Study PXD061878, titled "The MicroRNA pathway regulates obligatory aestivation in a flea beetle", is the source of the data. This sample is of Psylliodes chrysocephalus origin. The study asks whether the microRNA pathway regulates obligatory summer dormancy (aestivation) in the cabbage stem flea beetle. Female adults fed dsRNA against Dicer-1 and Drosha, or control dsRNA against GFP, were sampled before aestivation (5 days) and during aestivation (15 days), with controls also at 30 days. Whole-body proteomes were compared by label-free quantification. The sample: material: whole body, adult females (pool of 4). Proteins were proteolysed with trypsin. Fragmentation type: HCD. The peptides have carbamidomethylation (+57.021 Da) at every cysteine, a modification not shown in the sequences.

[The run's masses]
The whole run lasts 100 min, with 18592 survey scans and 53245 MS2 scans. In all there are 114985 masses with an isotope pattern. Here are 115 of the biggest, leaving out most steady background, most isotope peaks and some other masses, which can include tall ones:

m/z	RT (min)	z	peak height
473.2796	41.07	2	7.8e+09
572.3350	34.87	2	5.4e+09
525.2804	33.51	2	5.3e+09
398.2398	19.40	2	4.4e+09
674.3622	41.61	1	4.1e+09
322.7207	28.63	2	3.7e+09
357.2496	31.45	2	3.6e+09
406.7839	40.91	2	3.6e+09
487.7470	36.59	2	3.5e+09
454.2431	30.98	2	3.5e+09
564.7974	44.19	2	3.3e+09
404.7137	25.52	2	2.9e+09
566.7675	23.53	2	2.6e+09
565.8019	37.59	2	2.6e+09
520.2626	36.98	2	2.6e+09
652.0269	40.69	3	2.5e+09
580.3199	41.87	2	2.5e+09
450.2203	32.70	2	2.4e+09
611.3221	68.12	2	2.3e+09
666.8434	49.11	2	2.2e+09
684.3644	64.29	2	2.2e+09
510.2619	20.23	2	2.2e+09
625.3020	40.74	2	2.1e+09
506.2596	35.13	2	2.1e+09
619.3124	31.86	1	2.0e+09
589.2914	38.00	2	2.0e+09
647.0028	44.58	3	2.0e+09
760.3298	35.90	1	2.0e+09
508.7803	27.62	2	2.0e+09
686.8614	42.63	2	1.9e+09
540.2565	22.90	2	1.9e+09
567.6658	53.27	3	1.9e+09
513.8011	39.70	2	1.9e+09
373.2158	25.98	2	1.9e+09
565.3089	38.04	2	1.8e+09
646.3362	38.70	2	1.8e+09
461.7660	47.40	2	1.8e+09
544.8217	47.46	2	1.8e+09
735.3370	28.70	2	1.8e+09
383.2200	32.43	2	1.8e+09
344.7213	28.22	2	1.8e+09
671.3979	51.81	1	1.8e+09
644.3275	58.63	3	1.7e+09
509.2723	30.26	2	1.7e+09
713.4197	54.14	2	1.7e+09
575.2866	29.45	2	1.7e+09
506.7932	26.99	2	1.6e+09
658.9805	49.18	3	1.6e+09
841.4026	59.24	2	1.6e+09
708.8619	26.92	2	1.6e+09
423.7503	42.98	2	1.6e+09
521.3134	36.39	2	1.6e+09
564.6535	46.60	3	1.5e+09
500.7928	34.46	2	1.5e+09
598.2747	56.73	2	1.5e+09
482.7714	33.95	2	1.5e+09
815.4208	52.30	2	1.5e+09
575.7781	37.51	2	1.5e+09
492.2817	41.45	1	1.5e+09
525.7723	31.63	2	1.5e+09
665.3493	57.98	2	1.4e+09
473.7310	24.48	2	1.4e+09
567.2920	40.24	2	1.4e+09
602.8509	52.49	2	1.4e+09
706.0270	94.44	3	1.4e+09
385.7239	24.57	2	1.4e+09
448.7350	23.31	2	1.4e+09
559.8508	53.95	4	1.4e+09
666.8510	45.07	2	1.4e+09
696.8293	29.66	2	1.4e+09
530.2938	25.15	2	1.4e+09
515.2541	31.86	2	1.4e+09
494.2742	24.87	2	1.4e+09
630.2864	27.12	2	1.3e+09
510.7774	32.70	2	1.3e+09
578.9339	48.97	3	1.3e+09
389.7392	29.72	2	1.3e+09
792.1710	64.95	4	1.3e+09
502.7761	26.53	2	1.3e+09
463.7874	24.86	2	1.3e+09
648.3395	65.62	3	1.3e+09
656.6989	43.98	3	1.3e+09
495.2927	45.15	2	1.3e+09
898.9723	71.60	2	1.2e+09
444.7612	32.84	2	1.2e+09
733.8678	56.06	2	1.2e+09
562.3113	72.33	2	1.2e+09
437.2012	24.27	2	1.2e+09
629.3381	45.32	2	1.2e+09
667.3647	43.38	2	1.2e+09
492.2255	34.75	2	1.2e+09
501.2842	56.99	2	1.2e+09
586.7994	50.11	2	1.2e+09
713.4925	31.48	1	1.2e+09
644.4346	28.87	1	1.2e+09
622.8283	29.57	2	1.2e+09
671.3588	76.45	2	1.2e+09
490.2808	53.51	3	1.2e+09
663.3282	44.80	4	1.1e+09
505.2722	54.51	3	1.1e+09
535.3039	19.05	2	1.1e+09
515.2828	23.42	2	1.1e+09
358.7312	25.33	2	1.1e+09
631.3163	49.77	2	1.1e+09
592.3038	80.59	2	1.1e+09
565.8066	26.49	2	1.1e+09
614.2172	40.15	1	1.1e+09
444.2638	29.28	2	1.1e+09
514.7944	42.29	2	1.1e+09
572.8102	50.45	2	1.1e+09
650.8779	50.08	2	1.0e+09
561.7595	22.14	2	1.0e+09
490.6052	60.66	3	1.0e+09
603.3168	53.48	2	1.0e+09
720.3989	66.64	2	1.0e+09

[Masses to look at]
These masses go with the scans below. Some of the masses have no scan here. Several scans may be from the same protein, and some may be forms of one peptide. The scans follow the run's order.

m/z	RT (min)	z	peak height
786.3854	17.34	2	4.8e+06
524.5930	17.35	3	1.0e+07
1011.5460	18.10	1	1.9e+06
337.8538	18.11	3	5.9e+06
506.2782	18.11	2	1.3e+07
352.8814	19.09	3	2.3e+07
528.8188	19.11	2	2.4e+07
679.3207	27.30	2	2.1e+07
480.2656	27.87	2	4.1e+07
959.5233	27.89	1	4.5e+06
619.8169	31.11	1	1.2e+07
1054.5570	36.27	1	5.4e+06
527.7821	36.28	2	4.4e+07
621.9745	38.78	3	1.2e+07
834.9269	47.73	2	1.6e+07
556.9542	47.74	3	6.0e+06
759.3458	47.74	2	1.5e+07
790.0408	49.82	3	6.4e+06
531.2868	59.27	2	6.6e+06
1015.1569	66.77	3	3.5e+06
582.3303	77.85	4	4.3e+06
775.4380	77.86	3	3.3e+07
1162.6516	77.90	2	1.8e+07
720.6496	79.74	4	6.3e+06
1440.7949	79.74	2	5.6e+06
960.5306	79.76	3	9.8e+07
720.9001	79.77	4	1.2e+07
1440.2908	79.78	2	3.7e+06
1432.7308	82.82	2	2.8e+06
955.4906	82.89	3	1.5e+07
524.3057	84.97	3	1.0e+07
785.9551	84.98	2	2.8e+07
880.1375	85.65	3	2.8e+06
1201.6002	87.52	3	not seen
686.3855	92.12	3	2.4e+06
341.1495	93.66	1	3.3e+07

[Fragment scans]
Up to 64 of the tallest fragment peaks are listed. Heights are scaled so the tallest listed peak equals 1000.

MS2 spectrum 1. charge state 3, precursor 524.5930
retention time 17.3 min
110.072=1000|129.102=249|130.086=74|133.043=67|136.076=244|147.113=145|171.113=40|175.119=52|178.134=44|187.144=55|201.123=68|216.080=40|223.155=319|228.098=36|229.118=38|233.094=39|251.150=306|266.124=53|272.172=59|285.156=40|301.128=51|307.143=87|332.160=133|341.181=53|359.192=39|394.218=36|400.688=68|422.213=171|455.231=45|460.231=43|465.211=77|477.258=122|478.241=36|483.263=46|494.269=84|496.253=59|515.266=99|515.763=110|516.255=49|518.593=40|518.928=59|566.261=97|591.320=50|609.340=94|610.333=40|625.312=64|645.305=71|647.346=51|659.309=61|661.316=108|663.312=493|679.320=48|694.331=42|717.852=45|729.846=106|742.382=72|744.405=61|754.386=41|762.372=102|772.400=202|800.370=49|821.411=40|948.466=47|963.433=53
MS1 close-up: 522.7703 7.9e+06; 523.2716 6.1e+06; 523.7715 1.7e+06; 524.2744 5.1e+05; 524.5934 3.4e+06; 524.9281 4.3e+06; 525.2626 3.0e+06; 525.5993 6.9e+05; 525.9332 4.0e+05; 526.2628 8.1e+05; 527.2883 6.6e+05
ID: HLGSTIYHPTGTCK - 99%
Ion assignments:
mz,ion
110.07,imm(H)
663.31,y6
223.16,a2
251.15,b2
129.10,y1-H2O
136.08,imm(Y)
772.40,b7
147.11,y1
332.16,y6++
661.32,y12++
566.26,y5
609.34,b6
307.14,y2
465.21,y4
130.09,y1-NH3
645.31,y6-H2O
400.69,y7++
133.04,imm(C(cam))
744.41,a7
518.93,p-H2O+++ isotope
496.25,b5
963.43,y8
301.13,int(YH)
591.32,b6-H2O
800.37,y7
717.85,y13++
455.23,b8++
754.39,b7-H2O
518.59,p-H2O+++
171.11,int(LG)
359.19,int(LGST)
478.24,b5-H2O

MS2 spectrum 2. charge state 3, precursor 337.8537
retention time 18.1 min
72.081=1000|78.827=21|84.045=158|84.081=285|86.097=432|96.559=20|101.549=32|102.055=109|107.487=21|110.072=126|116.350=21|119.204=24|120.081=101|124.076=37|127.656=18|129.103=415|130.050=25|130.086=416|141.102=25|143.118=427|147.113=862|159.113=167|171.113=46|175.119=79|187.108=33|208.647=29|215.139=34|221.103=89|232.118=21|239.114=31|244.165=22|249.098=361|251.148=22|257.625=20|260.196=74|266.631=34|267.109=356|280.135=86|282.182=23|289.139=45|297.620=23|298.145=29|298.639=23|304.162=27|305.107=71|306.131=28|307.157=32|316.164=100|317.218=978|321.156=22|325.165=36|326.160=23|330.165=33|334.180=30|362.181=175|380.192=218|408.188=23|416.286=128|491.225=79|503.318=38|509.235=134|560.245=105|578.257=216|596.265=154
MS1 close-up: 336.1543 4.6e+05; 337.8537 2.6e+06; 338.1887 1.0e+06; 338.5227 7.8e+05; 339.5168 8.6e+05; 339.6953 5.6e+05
ID: EHLESVGIK - 99%
Ion assignments:
mz,ion
72.08,imm(V)
317.22,y3
147.11,y1
86.10,imm(L/I)
143.12,int(GI-CO)
130.09,y1-NH3
129.10,y1-H2O
249.10,b2-H2O
267.11,b2
84.08,imm(K-NH3)
380.19,b3
578.26,b5-H2O
362.18,b3-H2O
159.11,y3++
84.05,imm(E-H2O)
596.27,b5
509.24,b4
416.29,y4
110.07,imm(H)
102.06,a1
491.23,b4-H2O
260.20,y2
171.11,int(GI)
503.32,y5
330.17,int(LES)
187.11,int(SV)
239.11,a2
208.65,y4++
298.64,b5++
251.15,int(HL)

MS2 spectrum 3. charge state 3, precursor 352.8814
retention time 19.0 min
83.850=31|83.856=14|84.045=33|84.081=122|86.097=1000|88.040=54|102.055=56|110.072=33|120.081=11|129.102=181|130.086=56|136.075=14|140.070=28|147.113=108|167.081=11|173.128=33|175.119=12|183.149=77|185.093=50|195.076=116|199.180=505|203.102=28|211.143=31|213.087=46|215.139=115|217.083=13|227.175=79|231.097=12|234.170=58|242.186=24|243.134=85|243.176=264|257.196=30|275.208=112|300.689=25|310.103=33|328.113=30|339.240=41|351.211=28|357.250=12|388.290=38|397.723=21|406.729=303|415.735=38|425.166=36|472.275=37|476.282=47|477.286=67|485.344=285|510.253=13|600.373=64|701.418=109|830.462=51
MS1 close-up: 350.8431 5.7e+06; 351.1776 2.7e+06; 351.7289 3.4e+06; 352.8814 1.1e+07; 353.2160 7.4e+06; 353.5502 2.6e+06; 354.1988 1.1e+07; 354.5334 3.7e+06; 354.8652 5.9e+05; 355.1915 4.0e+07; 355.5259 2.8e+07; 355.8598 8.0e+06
ID: LIETDPIKK - 99%
Ion assignments:
mz,ion
86.10,imm(L/I)
199.18,a2
406.73,y7-H2O++
485.34,y4
243.18,y4++
129.10,y1-H2O
84.08,imm(K-NH3)
215.14,int(IE-CO)
275.21,y2
701.42,y6
147.11,y1
243.13,int(IE)
227.18,b2
183.15,int(PI-CO)
600.37,y5
130.09,y1-NH3
102.06,imm(E)
88.04,imm(D)
830.46,y7
185.09,int(DP-CO)
213.09,int(DP)
339.24,int(PIK)
415.74,y7++
388.29,y3
472.28,y8++
84.05,imm(E-H2O)
211.14,int(PI)
257.20,y2-H2O
351.21,y6++
203.10,int(ET-CO)
300.69,y5++
242.19,int(IK)
217.08,int(TD)
231.10,int(ET)

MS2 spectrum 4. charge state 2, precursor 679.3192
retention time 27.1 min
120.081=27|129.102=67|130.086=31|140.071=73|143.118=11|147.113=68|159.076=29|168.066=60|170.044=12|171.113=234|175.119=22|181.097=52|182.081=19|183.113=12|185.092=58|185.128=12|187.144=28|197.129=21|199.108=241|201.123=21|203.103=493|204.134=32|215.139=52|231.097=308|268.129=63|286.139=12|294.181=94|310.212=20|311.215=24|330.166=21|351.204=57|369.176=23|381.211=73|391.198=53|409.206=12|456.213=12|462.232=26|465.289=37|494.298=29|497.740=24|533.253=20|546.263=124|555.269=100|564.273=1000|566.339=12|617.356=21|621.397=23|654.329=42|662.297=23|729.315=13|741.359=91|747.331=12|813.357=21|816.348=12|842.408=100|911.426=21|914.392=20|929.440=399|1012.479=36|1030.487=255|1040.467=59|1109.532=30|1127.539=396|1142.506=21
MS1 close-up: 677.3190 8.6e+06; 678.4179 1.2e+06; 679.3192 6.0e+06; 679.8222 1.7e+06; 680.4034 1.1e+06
ID: TEPTSTSCLSFK - 99%
Ion assignments:
mz,ion
564.27,y10++
203.10,a2
929.44,y8
1127.54,y10
231.10,b2
1030.49,y9
199.11,int(PT)
171.11,int(PT-CO)
555.27,y10-H2O++
842.41,y7
294.18,y2
741.36,y6
381.21,y3
147.11,y1
129.10,y1-H2O
268.13,int(PTS-H2O)
181.10,int(PT-H2O)
654.33,y5
1012.48,y9-H2O
130.09,y1-NH3
1109.53,y10-H2O
494.30,y4
120.08,imm(F)
911.43,y8-H2O
201.12,int(LS)
183.11,int(LS-H2O)
286.14,int(PTS)
456.21,y8-H2O++

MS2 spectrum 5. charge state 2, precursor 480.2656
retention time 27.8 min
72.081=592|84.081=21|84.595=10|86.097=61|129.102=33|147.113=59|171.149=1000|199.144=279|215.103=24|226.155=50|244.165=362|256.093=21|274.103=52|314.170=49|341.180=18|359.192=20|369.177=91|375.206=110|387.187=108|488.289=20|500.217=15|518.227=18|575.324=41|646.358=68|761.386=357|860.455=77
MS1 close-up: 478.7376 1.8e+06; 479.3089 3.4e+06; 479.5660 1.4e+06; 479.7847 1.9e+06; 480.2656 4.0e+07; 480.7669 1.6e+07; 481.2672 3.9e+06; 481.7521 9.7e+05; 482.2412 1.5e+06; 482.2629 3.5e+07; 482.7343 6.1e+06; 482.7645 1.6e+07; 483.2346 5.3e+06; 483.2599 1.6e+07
ID: VVDASIMPK - 99%
Ion assignments:
mz,ion
171.15,a2
72.08,imm(V)
244.17,y2
761.39,y7
199.14,b2
375.21,y3
387.19,int(DASI)
860.46,y8
646.36,y6
86.10,imm(L/I)
147.11,y1
274.10,int(DAS)
226.16,y2-H2O
314.17,b3
575.32,y5
129.10,y1-H2O
215.10,int(VD)
84.08,imm(K-NH3)
256.09,int(DAS-H2O)
488.29,y4

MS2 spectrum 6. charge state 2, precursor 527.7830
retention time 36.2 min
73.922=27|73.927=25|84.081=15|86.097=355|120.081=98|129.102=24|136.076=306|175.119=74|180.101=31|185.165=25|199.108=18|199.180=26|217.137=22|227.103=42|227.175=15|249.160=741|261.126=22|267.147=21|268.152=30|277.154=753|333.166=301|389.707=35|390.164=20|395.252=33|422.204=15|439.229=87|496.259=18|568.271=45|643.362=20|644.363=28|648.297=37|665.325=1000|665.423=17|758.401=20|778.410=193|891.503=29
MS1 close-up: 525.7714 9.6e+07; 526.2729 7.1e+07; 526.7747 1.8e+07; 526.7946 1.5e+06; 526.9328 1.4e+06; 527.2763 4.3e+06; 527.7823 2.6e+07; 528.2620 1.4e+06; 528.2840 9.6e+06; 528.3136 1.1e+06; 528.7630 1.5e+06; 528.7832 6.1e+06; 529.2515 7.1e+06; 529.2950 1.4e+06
ID: YLIPEYTR - 99%
Ion assignments:
mz,ion
665.33,y5
277.15,b2
249.16,a2
86.10,imm(L/I)
136.08,imm(Y)
333.17,y5++
778.41,y6
439.23,y3
175.12,y1
568.27,y4
227.10,int(PE)
648.30,y5-NH3
389.71,y6++
199.18,int(LI-CO)
390.16,int(PEY)
199.11,int(PE-CO)
227.18,int(LI)
422.20,y3-NH3

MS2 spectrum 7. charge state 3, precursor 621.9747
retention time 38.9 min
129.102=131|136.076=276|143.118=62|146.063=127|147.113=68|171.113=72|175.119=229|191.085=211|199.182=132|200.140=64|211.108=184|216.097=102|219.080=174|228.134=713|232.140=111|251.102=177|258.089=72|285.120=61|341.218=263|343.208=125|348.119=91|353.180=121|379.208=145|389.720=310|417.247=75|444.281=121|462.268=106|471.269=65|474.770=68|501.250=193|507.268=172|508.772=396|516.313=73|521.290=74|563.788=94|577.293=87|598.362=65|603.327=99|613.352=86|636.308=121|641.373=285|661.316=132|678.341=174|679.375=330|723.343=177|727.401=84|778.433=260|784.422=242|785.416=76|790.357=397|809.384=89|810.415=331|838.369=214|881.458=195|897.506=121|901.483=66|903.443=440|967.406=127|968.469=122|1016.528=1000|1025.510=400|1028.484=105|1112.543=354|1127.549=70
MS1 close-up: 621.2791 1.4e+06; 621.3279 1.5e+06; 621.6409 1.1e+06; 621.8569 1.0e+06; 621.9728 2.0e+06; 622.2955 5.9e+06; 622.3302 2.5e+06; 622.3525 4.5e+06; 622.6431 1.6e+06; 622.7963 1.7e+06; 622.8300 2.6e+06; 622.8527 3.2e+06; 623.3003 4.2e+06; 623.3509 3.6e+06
ID: KLENLEGLEDSEQFGR - 99%
Ion assignments:
mz,ion
784.42,b7
175.12,y1
838.37,y7
723.34,y6
507.27,y4
379.21,y3
967.41,y8
897.51,b8
636.31,y5
232.14,y2
727.40,b6
598.36,b5

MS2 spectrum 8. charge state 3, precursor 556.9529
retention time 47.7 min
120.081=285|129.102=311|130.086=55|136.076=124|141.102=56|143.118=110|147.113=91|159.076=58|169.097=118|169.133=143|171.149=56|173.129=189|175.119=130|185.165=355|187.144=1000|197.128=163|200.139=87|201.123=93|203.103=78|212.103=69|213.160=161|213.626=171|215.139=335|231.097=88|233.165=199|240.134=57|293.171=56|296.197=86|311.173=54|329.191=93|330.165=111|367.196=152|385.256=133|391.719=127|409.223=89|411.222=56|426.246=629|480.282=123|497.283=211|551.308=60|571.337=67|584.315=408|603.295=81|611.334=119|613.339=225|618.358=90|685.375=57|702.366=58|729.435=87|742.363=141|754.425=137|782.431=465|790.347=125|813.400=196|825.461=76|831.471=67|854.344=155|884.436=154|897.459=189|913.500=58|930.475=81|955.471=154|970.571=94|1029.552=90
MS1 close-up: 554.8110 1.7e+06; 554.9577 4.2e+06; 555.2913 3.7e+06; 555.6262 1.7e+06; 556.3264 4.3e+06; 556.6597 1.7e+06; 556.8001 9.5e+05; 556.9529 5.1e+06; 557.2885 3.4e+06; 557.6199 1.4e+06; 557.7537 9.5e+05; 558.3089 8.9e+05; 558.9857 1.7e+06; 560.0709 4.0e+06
ID: LVSANTQAAAMMIGYK - 99%
Ion assignments:
mz,ion
185.17,a2
129.10,y1-H2O
813.40,y7
213.16,b2
884.44,y8
955.47,y9
367.20,y3
742.36,y6
136.08,imm(Y)
480.28,y4
147.11,y1
130.09,y1-NH3

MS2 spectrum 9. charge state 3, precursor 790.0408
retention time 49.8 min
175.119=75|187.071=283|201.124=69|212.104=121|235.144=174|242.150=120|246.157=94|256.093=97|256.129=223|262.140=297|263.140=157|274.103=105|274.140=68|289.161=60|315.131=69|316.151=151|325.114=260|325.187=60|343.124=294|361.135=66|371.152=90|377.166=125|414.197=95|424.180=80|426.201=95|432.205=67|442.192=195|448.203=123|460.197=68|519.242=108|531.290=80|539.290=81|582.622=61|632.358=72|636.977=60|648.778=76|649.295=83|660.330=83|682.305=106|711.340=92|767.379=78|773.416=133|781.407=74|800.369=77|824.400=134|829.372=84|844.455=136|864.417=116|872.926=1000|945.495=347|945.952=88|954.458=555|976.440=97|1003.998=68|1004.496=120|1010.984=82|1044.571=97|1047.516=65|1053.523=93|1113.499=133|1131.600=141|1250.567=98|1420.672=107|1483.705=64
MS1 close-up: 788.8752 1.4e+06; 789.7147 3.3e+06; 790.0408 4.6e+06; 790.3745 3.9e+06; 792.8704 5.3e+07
ID: ADSSVYPNLGLHHFFYAADDK as its M+1 isotope - 99%
Ion assignments:
mz,ion
872.93,y15++
954.46,y16++
262.14,y2
343.12,b4-H2O
187.07,b2
256.13,int(SSV-H2O)
442.19,b5-H2O
235.14,int(VY-CO)
263.14,int(VY)
824.40,y14++
1113.50,y9
377.17,y3
448.20,y4
212.10,int(PN)
1004.50,y17++ isotope
864.42,y15-NH3++
519.24,y5
1420.67,y12
682.31,y6
274.10,b3
1250.57,y10
976.44,y8
256.09,b3-H2O
945.95,y16-NH3++
829.37,y7
767.38,y13++
1004.00,y17++
274.14,int(SSV)
432.21,int(HFF)
361.14,b4
1047.52,y18++
325.19,int(PNL)

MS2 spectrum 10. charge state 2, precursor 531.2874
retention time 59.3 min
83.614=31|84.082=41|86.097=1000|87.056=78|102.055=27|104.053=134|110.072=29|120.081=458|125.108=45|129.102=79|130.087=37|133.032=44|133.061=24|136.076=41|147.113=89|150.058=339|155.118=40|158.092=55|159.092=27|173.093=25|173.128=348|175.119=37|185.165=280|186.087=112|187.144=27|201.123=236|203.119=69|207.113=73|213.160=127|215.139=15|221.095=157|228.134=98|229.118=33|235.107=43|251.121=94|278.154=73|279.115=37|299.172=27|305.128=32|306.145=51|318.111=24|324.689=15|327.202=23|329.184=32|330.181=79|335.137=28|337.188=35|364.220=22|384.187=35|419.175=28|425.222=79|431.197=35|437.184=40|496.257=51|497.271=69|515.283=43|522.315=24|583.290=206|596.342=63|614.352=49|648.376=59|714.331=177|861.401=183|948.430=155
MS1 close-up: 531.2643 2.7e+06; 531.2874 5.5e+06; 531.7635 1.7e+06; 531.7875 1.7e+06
ID: VLGGTSVLNAM - 99%
Ion assignments:
mz,ion
86.10,imm(L/I)
150.06,y1
185.17,a2
221.10,y2
104.05,imm(M)
213.16,b2
228.13,int(LGG)
87.06,imm(N)
497.27,b6-H2O
596.34,b7-H2O
614.35,b7
515.28,b6
431.20,y4-NH3
329.18,int(LGGT)
335.14,y3
299.17,int(LNA)
318.11,y3-NH3
327.20,b4

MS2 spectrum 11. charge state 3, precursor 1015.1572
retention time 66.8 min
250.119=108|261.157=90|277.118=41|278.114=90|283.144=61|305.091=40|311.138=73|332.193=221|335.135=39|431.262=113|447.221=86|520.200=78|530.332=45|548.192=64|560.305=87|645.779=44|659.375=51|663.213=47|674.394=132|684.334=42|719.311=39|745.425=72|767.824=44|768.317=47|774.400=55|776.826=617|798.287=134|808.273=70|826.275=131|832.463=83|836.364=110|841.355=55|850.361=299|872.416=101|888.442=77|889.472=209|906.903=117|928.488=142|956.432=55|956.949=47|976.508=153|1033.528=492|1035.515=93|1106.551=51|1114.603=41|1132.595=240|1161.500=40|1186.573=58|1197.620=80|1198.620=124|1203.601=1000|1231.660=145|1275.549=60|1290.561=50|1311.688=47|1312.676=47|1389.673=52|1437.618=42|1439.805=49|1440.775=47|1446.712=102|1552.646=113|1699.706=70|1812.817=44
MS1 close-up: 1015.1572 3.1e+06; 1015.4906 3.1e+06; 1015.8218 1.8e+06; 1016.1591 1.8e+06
ID: NYGPELKDDEEFDFIVVGSGSAGSVVANK - 99%
Ion assignments:
mz,ion
776.83,b13++
1033.53,y12
850.36,b14++
1132.60,y13
332.19,y3
889.47,y10
976.51,y11
1231.66,y14
906.90,b15++
1552.65,b13
431.26,y4
250.12,a2
261.16,y2
278.11,b2
832.46,y9
745.43,y8
1699.71,b14
956.43,b16++
841.36,b14-H2O++
1290.56,b11
768.32,b13-NH3++
530.33,y5
1812.82,b15
645.78,b11++
767.82,b13-H2O++
1437.62,b12
277.12,int(EF)
1161.50,b10
719.31,b12++
335.14,b3

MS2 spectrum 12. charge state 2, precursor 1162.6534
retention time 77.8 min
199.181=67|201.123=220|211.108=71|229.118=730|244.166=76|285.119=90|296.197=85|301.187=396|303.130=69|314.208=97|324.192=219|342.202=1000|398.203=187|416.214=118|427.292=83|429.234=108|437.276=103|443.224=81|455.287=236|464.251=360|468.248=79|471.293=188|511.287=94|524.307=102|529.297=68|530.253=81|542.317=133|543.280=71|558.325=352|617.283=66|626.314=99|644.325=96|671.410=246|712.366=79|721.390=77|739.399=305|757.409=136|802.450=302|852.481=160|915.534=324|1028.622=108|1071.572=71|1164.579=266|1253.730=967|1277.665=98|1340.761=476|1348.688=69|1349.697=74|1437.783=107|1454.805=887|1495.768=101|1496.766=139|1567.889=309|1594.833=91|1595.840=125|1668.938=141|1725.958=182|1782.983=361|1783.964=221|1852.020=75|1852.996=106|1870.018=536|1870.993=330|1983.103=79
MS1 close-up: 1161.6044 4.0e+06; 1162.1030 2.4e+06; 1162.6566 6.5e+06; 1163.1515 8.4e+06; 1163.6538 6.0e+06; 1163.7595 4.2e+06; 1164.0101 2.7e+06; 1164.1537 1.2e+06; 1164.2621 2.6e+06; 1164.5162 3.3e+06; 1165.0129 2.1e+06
ID: EVIISGGTINSPQILMLSGIGPK - 99%
Ion assignments:
mz,ion
342.20,b3
1253.73,y12
1454.81,y14
229.12,b2
1870.02,y19
1340.76,y13
301.19,y3
1782.98,y18
558.33,y6
915.53,y9
1567.89,y15
739.40,b8-H2O
802.45,y8
671.41,y7
455.29,b4
201.12,a2
324.19,b3-H2O
471.29,y5
1725.96,y17
852.48,b9-H2O
1668.94,y16
757.41,b8
542.32,b5
416.21,int(TINS)
1028.62,y10
1437.78,y14-NH3
1853.00,y19-NH3
437.28,b4-H2O
524.31,b5-H2O
314.21,a3
427.29,a4
1983.10,y20
244.17,y2
1071.57,b11
211.11,b2-H2O
303.13,int(SGGT)

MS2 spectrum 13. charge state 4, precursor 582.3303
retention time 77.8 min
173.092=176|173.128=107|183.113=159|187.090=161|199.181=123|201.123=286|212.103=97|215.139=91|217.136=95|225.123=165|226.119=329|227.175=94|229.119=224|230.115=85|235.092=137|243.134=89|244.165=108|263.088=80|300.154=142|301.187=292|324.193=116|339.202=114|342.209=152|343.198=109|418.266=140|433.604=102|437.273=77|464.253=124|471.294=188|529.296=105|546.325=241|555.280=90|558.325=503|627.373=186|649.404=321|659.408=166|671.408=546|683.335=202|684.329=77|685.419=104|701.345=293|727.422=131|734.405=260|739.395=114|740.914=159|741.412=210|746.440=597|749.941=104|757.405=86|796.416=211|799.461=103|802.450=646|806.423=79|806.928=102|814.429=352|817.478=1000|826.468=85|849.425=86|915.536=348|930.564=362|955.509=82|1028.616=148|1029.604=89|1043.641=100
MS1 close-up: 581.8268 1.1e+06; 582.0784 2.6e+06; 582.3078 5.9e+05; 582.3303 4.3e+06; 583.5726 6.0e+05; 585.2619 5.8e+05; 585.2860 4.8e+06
ID: EVIISGGTINSPQILMLSGIGPK as its M+2 isotope - 98%
Ion assignments:
mz,ion
802.45,y8
671.41,y7
558.33,y6
915.54,y9
301.19,y3
201.12,a2
229.12,b2
471.29,y5
627.37,y12++
1028.62,y10
324.19,b3-H2O
339.20,int(PQI)
739.40,b8-H2O
244.17,y2
757.41,b8
826.47,y16-NH3++
437.27,b4-H2O

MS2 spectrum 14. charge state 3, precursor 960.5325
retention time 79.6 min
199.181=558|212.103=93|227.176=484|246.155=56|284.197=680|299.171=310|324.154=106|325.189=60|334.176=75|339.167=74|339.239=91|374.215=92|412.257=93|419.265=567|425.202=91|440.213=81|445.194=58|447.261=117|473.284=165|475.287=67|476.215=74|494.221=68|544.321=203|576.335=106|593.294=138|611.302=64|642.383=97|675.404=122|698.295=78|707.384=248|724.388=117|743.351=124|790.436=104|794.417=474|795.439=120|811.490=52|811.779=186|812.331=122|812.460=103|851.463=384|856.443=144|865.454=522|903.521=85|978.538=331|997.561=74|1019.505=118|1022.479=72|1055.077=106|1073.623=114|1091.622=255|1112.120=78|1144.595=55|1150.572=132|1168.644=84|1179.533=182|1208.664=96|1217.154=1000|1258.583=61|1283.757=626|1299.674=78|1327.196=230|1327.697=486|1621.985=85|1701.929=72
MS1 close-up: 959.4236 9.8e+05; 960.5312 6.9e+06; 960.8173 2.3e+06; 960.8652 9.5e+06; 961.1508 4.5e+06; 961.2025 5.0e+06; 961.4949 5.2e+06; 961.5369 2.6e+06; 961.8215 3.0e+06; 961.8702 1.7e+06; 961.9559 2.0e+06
ID: LLGYPNLDEENPLKPLGILDVTTNIK - 99%
Ion assignments:
mz,ion
1217.15,y22++
284.20,b3
1283.76,y12
419.27,a4
199.18,a2
1327.70,y24++ isotope
227.18,b2
1327.20,y24++
675.40,y6
447.26,b4
1073.62,y10
576.34,y5
1055.08,y19++
790.44,y7
642.38,y12++
1208.66,y22-NH3++
212.10,int(PN)
339.24,int(PLK)
903.52,y8
1621.99,y15
1168.64,y21++
440.21,int(PNLD)
698.30,int(PNLDEE)
334.18,int(LGY)
997.56,y18++
475.29,y4
1258.58,b11
325.19,int(PNL)
811.49,y15++
Further peaks fit a co-eluting peptide: NAILSDEIYCPPETSVLLASYAVQAR (3+, m/z 960.81): y2 246.16, b3 299.17, y3 374.22, b4 412.26, y4 473.28, y5 544.32, y6 707.38, y7 794.42, b8 856.44, y8 865.45, y9 978.54, b9 1019.51, y10 1091.62, b10 1179.53

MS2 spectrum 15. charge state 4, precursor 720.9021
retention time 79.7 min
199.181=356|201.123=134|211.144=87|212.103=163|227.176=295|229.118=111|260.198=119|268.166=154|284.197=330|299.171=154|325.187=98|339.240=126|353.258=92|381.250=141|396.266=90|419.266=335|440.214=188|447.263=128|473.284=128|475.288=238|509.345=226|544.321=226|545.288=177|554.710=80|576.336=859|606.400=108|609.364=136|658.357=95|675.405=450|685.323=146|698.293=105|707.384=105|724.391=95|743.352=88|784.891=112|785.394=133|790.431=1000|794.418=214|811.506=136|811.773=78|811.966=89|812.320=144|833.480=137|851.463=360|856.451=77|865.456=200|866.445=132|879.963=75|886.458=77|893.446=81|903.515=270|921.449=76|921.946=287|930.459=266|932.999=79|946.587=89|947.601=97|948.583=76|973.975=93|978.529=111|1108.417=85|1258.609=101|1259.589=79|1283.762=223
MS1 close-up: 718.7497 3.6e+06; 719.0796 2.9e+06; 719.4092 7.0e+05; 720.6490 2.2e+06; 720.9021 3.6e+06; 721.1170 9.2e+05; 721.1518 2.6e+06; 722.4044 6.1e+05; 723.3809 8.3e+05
ID: LLGYPNLDEENPLKPLGILDVTTNIK as its M+1 isotope - 95%
Ion assignments:
mz,ion
790.43,y7
576.34,y5
675.41,y6
199.18,a2
419.27,a4
284.20,b3
227.18,b2
903.52,y8
475.29,y4
544.32,b5
1283.76,y12
440.21,int(PNLD)
212.10,int(PN)
268.17,int(PLG)
381.25,int(PLGI)
811.51,y15++
609.36,int(PLGILD)
201.12,int(VT)
447.26,b4
339.24,int(PLK)
260.20,y2
229.12,int(LD)
606.40,int(PLKPLG)
1258.61,b11
325.19,int(PNL)
658.36,b6
211.14,int(PL)
811.77,y22+++
886.46,b8

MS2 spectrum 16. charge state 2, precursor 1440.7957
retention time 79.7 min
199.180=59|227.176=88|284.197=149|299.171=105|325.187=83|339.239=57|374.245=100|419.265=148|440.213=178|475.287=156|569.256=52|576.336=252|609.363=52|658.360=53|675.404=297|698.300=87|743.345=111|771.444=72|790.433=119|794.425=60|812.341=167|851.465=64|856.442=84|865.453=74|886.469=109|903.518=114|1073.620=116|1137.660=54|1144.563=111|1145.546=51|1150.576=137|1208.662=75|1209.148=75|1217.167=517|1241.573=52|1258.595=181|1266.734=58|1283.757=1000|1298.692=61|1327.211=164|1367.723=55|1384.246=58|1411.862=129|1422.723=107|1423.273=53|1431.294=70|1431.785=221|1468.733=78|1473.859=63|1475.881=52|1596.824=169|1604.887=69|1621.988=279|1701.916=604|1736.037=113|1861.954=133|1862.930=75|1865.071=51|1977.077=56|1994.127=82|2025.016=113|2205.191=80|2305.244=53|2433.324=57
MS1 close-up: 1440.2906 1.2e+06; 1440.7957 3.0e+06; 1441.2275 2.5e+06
ID: LLGYPNLDEENPLKPLGILDVTTNIK as its M+1 isotope - 99%
Ion assignments:
mz,ion
1283.76,y12
1217.17,y22++
675.40,y6
1621.99,y15
576.34,y5
1431.79,p-NH3++
1258.60,b11
440.21,int(PNLD)
1596.82,b14
1327.21,y24++
475.29,y4
284.20,b3
1411.86,y13
790.43,y7
1073.62,y10
903.52,y8
1736.04,y16
1144.56,b10
886.47,b8
374.25,y3
227.18,b2
698.30,int(PNLDEE)
325.19,int(PNL)
1994.13,y18
2205.19,b20
1468.73,b13
1208.66,y22-NH3++
771.44,b7
1431.29,p-H2O++
1298.69,y23++
199.18,a2
1266.73,y12-NH3
339.24,int(PLK)
2433.32,y22
1977.08,b18
658.36,b6
609.36,int(PLGILD)
1241.57,b11-NH3
569.26,int(PNLDE)
1865.07,y17

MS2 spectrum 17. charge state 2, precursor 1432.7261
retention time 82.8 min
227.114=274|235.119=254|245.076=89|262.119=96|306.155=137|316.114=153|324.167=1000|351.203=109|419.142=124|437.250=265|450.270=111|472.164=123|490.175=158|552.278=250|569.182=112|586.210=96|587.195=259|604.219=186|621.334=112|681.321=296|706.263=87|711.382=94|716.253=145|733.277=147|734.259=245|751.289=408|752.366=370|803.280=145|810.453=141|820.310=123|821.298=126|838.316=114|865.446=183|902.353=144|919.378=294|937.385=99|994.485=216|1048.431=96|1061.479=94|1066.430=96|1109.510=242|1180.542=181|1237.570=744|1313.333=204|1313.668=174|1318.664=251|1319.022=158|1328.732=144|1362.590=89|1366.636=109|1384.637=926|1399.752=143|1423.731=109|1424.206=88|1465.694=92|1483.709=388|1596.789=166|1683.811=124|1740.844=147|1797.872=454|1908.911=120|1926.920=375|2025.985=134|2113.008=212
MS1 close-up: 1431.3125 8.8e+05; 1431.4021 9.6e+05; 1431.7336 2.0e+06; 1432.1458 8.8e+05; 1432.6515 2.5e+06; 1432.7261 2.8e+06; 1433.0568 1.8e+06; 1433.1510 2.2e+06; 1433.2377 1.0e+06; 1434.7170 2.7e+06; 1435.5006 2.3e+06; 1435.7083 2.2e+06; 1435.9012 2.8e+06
ID: DLPVGENLEDHFVAPFDIALSPEAIR - 60%; alternatively anything else - 40%
Ion assignments:
mz,ion
1318.66,y24++
1328.73,y12
1399.75,y13
1423.73,p-H2O++
1366.64,b12
1465.69,b13
1424.21,p-NH3++

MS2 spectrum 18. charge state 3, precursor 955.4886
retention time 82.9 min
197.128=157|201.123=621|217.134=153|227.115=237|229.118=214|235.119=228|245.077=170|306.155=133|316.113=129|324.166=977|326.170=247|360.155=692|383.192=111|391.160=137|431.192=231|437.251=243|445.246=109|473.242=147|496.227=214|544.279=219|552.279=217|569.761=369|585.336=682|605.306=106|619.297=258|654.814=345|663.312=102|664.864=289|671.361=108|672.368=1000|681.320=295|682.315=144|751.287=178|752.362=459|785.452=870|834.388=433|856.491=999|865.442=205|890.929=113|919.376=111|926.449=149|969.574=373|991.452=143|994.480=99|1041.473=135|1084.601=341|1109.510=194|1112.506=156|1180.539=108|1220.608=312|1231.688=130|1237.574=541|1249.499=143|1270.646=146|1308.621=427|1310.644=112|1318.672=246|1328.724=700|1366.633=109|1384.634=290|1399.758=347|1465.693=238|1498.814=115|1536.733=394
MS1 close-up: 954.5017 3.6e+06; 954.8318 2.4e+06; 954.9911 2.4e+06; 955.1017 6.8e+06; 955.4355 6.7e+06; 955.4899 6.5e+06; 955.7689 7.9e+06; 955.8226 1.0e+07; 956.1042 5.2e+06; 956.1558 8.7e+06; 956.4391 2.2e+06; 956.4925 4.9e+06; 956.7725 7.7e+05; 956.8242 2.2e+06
ID: DLPVGENLEDHFVAPFDIALSPEAIR - 99%
Ion assignments:
mz,ion
672.37,y6
856.49,y8
785.45,y7
1328.72,y12
360.16,int(PFD)
585.34,y5
201.12,a2
1536.73,b14
969.57,y9
1399.76,y13
1084.60,y10
1220.61,y22++
664.86,y12++
326.17,b3
1318.67,y24++
1465.69,b13
431.19,int(APFD)
544.28,int(PFDIA)
229.12,b2
245.08,int(ED)
197.13,int(PV)
473.24,int(PFDI)
1498.81,y14
890.93,b16++
383.19,int(PVGE)
1366.63,b12

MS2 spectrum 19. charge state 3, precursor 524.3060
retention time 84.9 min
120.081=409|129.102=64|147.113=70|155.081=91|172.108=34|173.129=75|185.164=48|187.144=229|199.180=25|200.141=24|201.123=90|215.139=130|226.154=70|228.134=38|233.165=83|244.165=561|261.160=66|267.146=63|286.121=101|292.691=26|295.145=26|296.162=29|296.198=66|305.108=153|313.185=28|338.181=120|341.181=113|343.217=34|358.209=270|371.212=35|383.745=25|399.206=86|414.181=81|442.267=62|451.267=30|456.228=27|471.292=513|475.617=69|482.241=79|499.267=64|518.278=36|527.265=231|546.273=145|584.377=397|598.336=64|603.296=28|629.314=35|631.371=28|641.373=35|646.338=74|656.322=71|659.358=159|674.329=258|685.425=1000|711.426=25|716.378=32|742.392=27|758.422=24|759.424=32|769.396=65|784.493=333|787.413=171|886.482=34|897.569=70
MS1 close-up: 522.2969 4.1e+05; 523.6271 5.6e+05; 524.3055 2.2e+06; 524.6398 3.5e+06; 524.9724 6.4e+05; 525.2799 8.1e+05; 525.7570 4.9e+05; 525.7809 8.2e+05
ID: AGPGMLFLVTLLNPK - 99%
Ion assignments:
mz,ion
685.43,y6
244.17,y2
471.29,y4
120.08,imm(F)
584.38,y5
784.49,y7
358.21,y3
674.33,b7
527.27,b6
187.14,int(TL-CO)
787.41,b8
659.36,int(PGMLFL)
546.27,int(PGMLF)
215.14,int(TL)
341.18,y3-NH3
286.12,int(PGM)
155.08,int(GP)
201.12,int(VT)
399.21,int(PGML)
233.17,int(LF-CO)
414.18,b5
173.13,int(VT-CO)
646.34,a7
656.32,b7-H2O
147.11,y1
226.15,y2-H2O
897.57,y8
261.16,int(LF)
769.40,b8-H2O
499.27,a6
129.10,y1-H2O
442.27,int(TLLN)
228.13,int(LN)
886.48,b9
343.22,y6++
759.42,a8
292.69,y5++
383.75,y7-H2O++
200.14,int(LN-CO)

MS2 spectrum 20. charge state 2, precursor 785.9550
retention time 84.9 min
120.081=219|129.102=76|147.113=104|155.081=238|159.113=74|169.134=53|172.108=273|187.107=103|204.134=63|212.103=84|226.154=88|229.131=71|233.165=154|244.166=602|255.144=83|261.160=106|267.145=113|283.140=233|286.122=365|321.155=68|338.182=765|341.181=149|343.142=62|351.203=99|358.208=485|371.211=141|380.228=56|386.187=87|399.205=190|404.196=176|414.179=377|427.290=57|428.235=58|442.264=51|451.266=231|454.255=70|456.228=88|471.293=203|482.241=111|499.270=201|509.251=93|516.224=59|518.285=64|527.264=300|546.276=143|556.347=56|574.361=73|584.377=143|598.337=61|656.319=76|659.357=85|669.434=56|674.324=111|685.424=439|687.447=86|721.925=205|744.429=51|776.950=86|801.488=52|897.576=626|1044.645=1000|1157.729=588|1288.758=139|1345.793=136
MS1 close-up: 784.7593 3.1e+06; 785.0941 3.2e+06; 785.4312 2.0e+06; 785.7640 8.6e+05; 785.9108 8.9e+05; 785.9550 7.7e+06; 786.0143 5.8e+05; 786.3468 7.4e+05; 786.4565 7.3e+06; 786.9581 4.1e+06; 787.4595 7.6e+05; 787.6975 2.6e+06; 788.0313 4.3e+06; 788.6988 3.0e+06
Same neutral mass as scan 19, at another charge and at about the same time. Recurring here: scan 19's b6, y1, y2, y3, y4, y5, y6 and y8.
ID: AGPGMLFLVTLLNPK - 99%
Ion assignments:
mz,ion
1044.65,y9
897.58,y8
244.17,y2
1157.73,y10
358.21,y3
685.42,y6
414.18,b5
286.12,int(PGM)
527.26,b6
155.08,int(GP)
283.14,b4
120.08,imm(F)
721.93,y13++
471.29,y4
499.27,a6
399.21,int(PGML)
233.17,int(LF-CO)
341.18,y3-NH3
546.28,int(PGMLF)
584.38,y5
1288.76,y11
1345.79,y12
261.16,int(LF)
147.11,y1
509.25,b6-H2O
226.15,y2-H2O
386.19,a5
776.95,p-H2O++
659.36,int(PGMLFL)
212.10,int(NP)
255.14,a4
129.10,y1-H2O
656.32,b7-H2O
343.14,int(GPGM)
427.29,int(LVTL)
442.26,int(TLLN)

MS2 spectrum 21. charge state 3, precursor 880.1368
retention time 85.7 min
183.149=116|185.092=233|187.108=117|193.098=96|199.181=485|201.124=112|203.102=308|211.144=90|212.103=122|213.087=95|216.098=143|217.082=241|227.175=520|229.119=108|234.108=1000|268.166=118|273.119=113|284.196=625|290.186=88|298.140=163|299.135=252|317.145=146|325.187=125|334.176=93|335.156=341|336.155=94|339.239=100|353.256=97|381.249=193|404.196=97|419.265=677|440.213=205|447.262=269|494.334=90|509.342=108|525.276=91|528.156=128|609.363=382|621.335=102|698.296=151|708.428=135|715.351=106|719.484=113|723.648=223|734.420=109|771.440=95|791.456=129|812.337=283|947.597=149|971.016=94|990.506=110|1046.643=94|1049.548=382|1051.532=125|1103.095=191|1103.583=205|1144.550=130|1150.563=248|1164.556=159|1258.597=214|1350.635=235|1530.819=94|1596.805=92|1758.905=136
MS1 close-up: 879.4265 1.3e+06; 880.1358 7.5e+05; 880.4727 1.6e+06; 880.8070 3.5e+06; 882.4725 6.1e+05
Compared with scan 14, the neutral mass is about 241.19 Da lighter. Shared peaks include scan 14's b2, b3, b4 and b11. Shifted by that mass: scan 14's y5 to 335.16 (y3 here).
ID: LLGYPNLDEENPLKPLGILDVTTN - 90%
Ion assignments:
mz,ion
234.11,y2
419.27,a4
284.20,b3
227.18,b2
199.18,a2
609.36,int(PLGILD)
335.16,y3
447.26,b4
217.08,y2-NH3
1258.60,b11
440.21,int(PNLD)
381.25,int(PLGI)
1103.10,b20++
698.30,int(PNLDEE)
317.15,y3-H2O
216.10,y2-H2O
1144.55,b10
325.19,int(PNL)
268.17,int(PLG)
339.24,int(PLK)
771.44,b7
334.18,int(LGY)
494.33,int(PLGIL)

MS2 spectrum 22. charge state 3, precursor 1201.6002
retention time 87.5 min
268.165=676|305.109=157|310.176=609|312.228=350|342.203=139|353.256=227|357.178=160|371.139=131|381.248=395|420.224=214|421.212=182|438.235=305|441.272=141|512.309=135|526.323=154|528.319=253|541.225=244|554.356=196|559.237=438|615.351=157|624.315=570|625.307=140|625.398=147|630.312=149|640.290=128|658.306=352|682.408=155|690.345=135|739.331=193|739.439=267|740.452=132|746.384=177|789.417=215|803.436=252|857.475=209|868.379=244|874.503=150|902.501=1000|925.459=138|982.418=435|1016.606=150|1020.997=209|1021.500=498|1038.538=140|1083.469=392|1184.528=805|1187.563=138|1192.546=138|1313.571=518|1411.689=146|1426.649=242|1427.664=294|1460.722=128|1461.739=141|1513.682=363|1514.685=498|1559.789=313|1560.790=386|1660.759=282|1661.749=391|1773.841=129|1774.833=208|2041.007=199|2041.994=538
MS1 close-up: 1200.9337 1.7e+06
ID: VLVLEAGGYPSATSDVPGLLFSLETTNEDWQYK as its M+3 isotope - 99%
Ion assignments:
mz,ion
902.50,b9
1184.53,y9
268.17,int(PGL)
310.18,y2
624.32,y4
2041.99,y17 isotope
1313.57,y10
1021.50,y17++ isotope
1514.69,y28-H2O++
559.24,int(PSATSD)
982.42,y7
381.25,int(PGLL)
1083.47,y8
1661.75,y13 isotope
1560.79,b16 isotope
1513.68,y12
312.23,b3
1559.79,b16
438.24,y3
1427.66,y11 isotope
1660.76,y13
739.44,b8
528.32,int(PGLLF)
868.38,y6
1426.65,y11
420.22,y3-H2O
1021.00,y17++
1774.83,y14 isotope
2041.01,y17
554.36,b5
739.33,y5
421.21,y3-NH3
357.18,int(PSAT)
615.35,int(PGLLFS)
682.41,b7
874.50,a9
625.40,b6
342.20,int(VLE)
1773.84,y14
1460.72,b15

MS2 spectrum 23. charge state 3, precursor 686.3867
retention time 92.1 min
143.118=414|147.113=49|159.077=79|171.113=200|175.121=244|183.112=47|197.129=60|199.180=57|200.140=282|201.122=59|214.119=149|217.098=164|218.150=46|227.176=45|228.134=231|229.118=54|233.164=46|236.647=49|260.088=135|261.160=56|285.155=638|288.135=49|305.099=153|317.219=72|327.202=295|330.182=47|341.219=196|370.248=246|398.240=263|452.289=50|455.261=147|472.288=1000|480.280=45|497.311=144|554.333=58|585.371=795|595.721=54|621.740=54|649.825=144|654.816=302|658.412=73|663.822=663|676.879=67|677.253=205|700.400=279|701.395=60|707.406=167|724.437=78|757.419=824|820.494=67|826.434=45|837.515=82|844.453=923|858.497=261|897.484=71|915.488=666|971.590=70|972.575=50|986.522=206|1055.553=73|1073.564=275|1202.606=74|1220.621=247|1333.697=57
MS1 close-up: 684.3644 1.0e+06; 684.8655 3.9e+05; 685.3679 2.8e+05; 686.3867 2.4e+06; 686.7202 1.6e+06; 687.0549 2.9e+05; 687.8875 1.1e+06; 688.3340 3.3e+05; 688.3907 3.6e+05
ID: GLNIVNLLFSAASGDLPSLR - 99%
Ion assignments:
mz,ion
472.29,y4
844.45,y8
757.42,y7
585.37,y5
915.49,y9
285.16,b3
143.12,a2
327.20,int(NIV)
700.40,y6
1073.56,y11
398.24,b4
1220.62,y12
370.25,a4
175.12,y1
228.13,y4-NH3++
986.52,y10
171.11,b2
341.22,int(LNI)
707.41,b7-NH3
214.12,int(VN)
455.26,y4-NH3
497.31,b5
260.09,int(SGD)
837.52,b8
159.08,int(SA)
724.44,b7
1202.61,y12-H2O
1055.55,y11-H2O
897.48,y9-H2O
820.49,b8-NH3
201.12,int(SL)
199.18,int(LL-CO)
1333.70,y13
261.16,int(LF)
229.12,int(DL)
236.65,y4++
183.11,int(SL-H2O)
233.16,int(LF-CO)
826.43,y8-H2O
227.18,int(LL)
480.28,b5-NH3

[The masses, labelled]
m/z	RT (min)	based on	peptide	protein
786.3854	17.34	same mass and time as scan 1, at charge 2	HLGSTIYHPTGTCK	Glucose-methanol-choline oxidoreductase N-terminal domain-containing protein (A0A9P0CQW4)
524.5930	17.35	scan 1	HLGSTIYHPTGTCK	Glucose-methanol-choline oxidoreductase N-terminal domain-containing protein (A0A9P0CQW4)
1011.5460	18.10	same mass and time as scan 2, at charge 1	EHLESVGIK	Glucose-methanol-choline oxidoreductase N-terminal domain-containing protein (A0A9P0CQW4)
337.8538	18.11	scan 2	EHLESVGIK	Glucose-methanol-choline oxidoreductase N-terminal domain-containing protein (A0A9P0CQW4)
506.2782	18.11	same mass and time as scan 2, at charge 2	EHLESVGIK	Glucose-methanol-choline oxidoreductase N-terminal domain-containing protein (A0A9P0CQW4)
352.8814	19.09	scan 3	LIETDPIKK	Glucose-methanol-choline oxidoreductase N-terminal domain-containing protein (A0A9P0CQW4)
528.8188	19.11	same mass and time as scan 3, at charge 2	LIETDPIKK	Glucose-methanol-choline oxidoreductase N-terminal domain-containing protein (A0A9P0CQW4)
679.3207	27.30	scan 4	TEPTSTSCLSFK	Glucose-methanol-choline oxidoreductase N-terminal domain-containing protein (A0A9P0CQW4)
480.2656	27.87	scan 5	VVDASIMPK	Glucose-methanol-choline oxidoreductase N-terminal domain-containing protein (A0A9P0CQW4)
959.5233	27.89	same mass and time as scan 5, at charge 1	VVDASIMPK	Glucose-methanol-choline oxidoreductase N-terminal domain-containing protein (A0A9P0CQW4)
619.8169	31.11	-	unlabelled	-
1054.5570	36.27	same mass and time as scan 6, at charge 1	YLIPEYTR	Glucose-methanol-choline oxidoreductase N-terminal domain-containing protein (A0A9P0CQW4)
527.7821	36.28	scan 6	YLIPEYTR	Glucose-methanol-choline oxidoreductase N-terminal domain-containing protein (A0A9P0CQW4)
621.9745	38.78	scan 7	KLENLEGLEDSEQFGR	Glucose-methanol-choline oxidoreductase N-terminal domain-containing protein (A0A9P0CQW4)
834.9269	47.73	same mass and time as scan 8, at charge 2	LVSANTQAAAMMIGYK	Glucose-methanol-choline oxidoreductase N-terminal domain-containing protein (A0A9P0CQW4)
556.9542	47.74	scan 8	LVSANTQAAAMMIGYK	Glucose-methanol-choline oxidoreductase N-terminal domain-containing protein (A0A9P0CQW4)
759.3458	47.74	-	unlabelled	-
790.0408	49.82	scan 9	ADSSVYPNLGLHHFFYAADDK as its M+1 isotope	Glucose-methanol-choline oxidoreductase N-terminal domain-containing protein (A0A9P0CQW4)
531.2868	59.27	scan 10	VLGGTSVLNAM	Glucose-methanol-choline oxidoreductase N-terminal domain-containing protein (A0A9P0CQW4)
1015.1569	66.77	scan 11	NYGPELKDDEEFDFIVVGSGSAGSVVANK	Glucose-methanol-choline oxidoreductase N-terminal domain-containing protein (A0A9P0CQW4)
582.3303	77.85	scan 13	EVIISGGTINSPQILMLSGIGPK as its M+2 isotope	Glucose-methanol-choline oxidoreductase N-terminal domain-containing protein (A0A9P0CQW4)
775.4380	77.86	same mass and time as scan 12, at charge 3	EVIISGGTINSPQILMLSGIGPK	Glucose-methanol-choline oxidoreductase N-terminal domain-containing protein (A0A9P0CQW4)
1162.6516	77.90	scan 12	EVIISGGTINSPQILMLSGIGPK	Glucose-methanol-choline oxidoreductase N-terminal domain-containing protein (A0A9P0CQW4)
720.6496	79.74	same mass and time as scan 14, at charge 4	LLGYPNLDEENPLKPLGILDVTTNIK	Glucose-methanol-choline oxidoreductase N-terminal domain-containing protein (A0A9P0CQW4)
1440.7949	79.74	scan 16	LLGYPNLDEENPLKPLGILDVTTNIK as its M+1 isotope	Glucose-methanol-choline oxidoreductase N-terminal domain-containing protein (A0A9P0CQW4)
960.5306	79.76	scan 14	LLGYPNLDEENPLKPLGILDVTTNIK	Glucose-methanol-choline oxidoreductase N-terminal domain-containing protein (A0A9P0CQW4)
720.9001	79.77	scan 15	LLGYPNLDEENPLKPLGILDVTTNIK as its M+1 isotope	Glucose-methanol-choline oxidoreductase N-terminal domain-containing protein (A0A9P0CQW4)
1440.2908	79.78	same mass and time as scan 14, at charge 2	LLGYPNLDEENPLKPLGILDVTTNIK	Glucose-methanol-choline oxidoreductase N-terminal domain-containing protein (A0A9P0CQW4)
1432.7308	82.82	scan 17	DLPVGENLEDHFVAPFDIALSPEAIR (uncertain)	Glucose-methanol-choline oxidoreductase N-terminal domain-containing protein (A0A9P0CQW4), if the peptide is right
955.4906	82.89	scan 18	DLPVGENLEDHFVAPFDIALSPEAIR	Glucose-methanol-choline oxidoreductase N-terminal domain-containing protein (A0A9P0CQW4)
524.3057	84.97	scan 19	AGPGMLFLVTLLNPK	Glucose-methanol-choline oxidoreductase N-terminal domain-containing protein (A0A9P0CQW4)
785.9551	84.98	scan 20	AGPGMLFLVTLLNPK	Glucose-methanol-choline oxidoreductase N-terminal domain-containing protein (A0A9P0CQW4)
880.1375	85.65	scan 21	LLGYPNLDEENPLKPLGILDVTTN	Glucose-methanol-choline oxidoreductase N-terminal domain-containing protein (A0A9P0CQW4)
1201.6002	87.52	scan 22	VLVLEAGGYPSATSDVPGLLFSLETTNEDWQYK as its M+3 isotope	Glucose-methanol-choline oxidoreductase N-terminal domain-containing protein (A0A9P0CQW4)
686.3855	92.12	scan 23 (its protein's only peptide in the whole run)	GLNIVNLLFSAASGDLPSLR	glutaminase (A0A9P0CJB7) (rests on one peptide)
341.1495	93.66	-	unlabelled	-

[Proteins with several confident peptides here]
- Scans 1, 2, 3, 4, 5, 6, 7, 8, 9, 10, 11, 12, 13, 14, 15, 16, 18, 19, 20, 21 and 22: 17 peptides of Glucose-methanol-choline oxidoreductase N-terminal domain-containing protein (PSYICH_LOCUS9199, A0A9P0CQW4). These scans cover residues 46-74, 83-127, 138-148, 180-195, 220-245, 305-336, 340-365, 400-428, 446-460, 504-512, 542-555 and 580-604 of its 621 residues. Scan 17 may belong here too.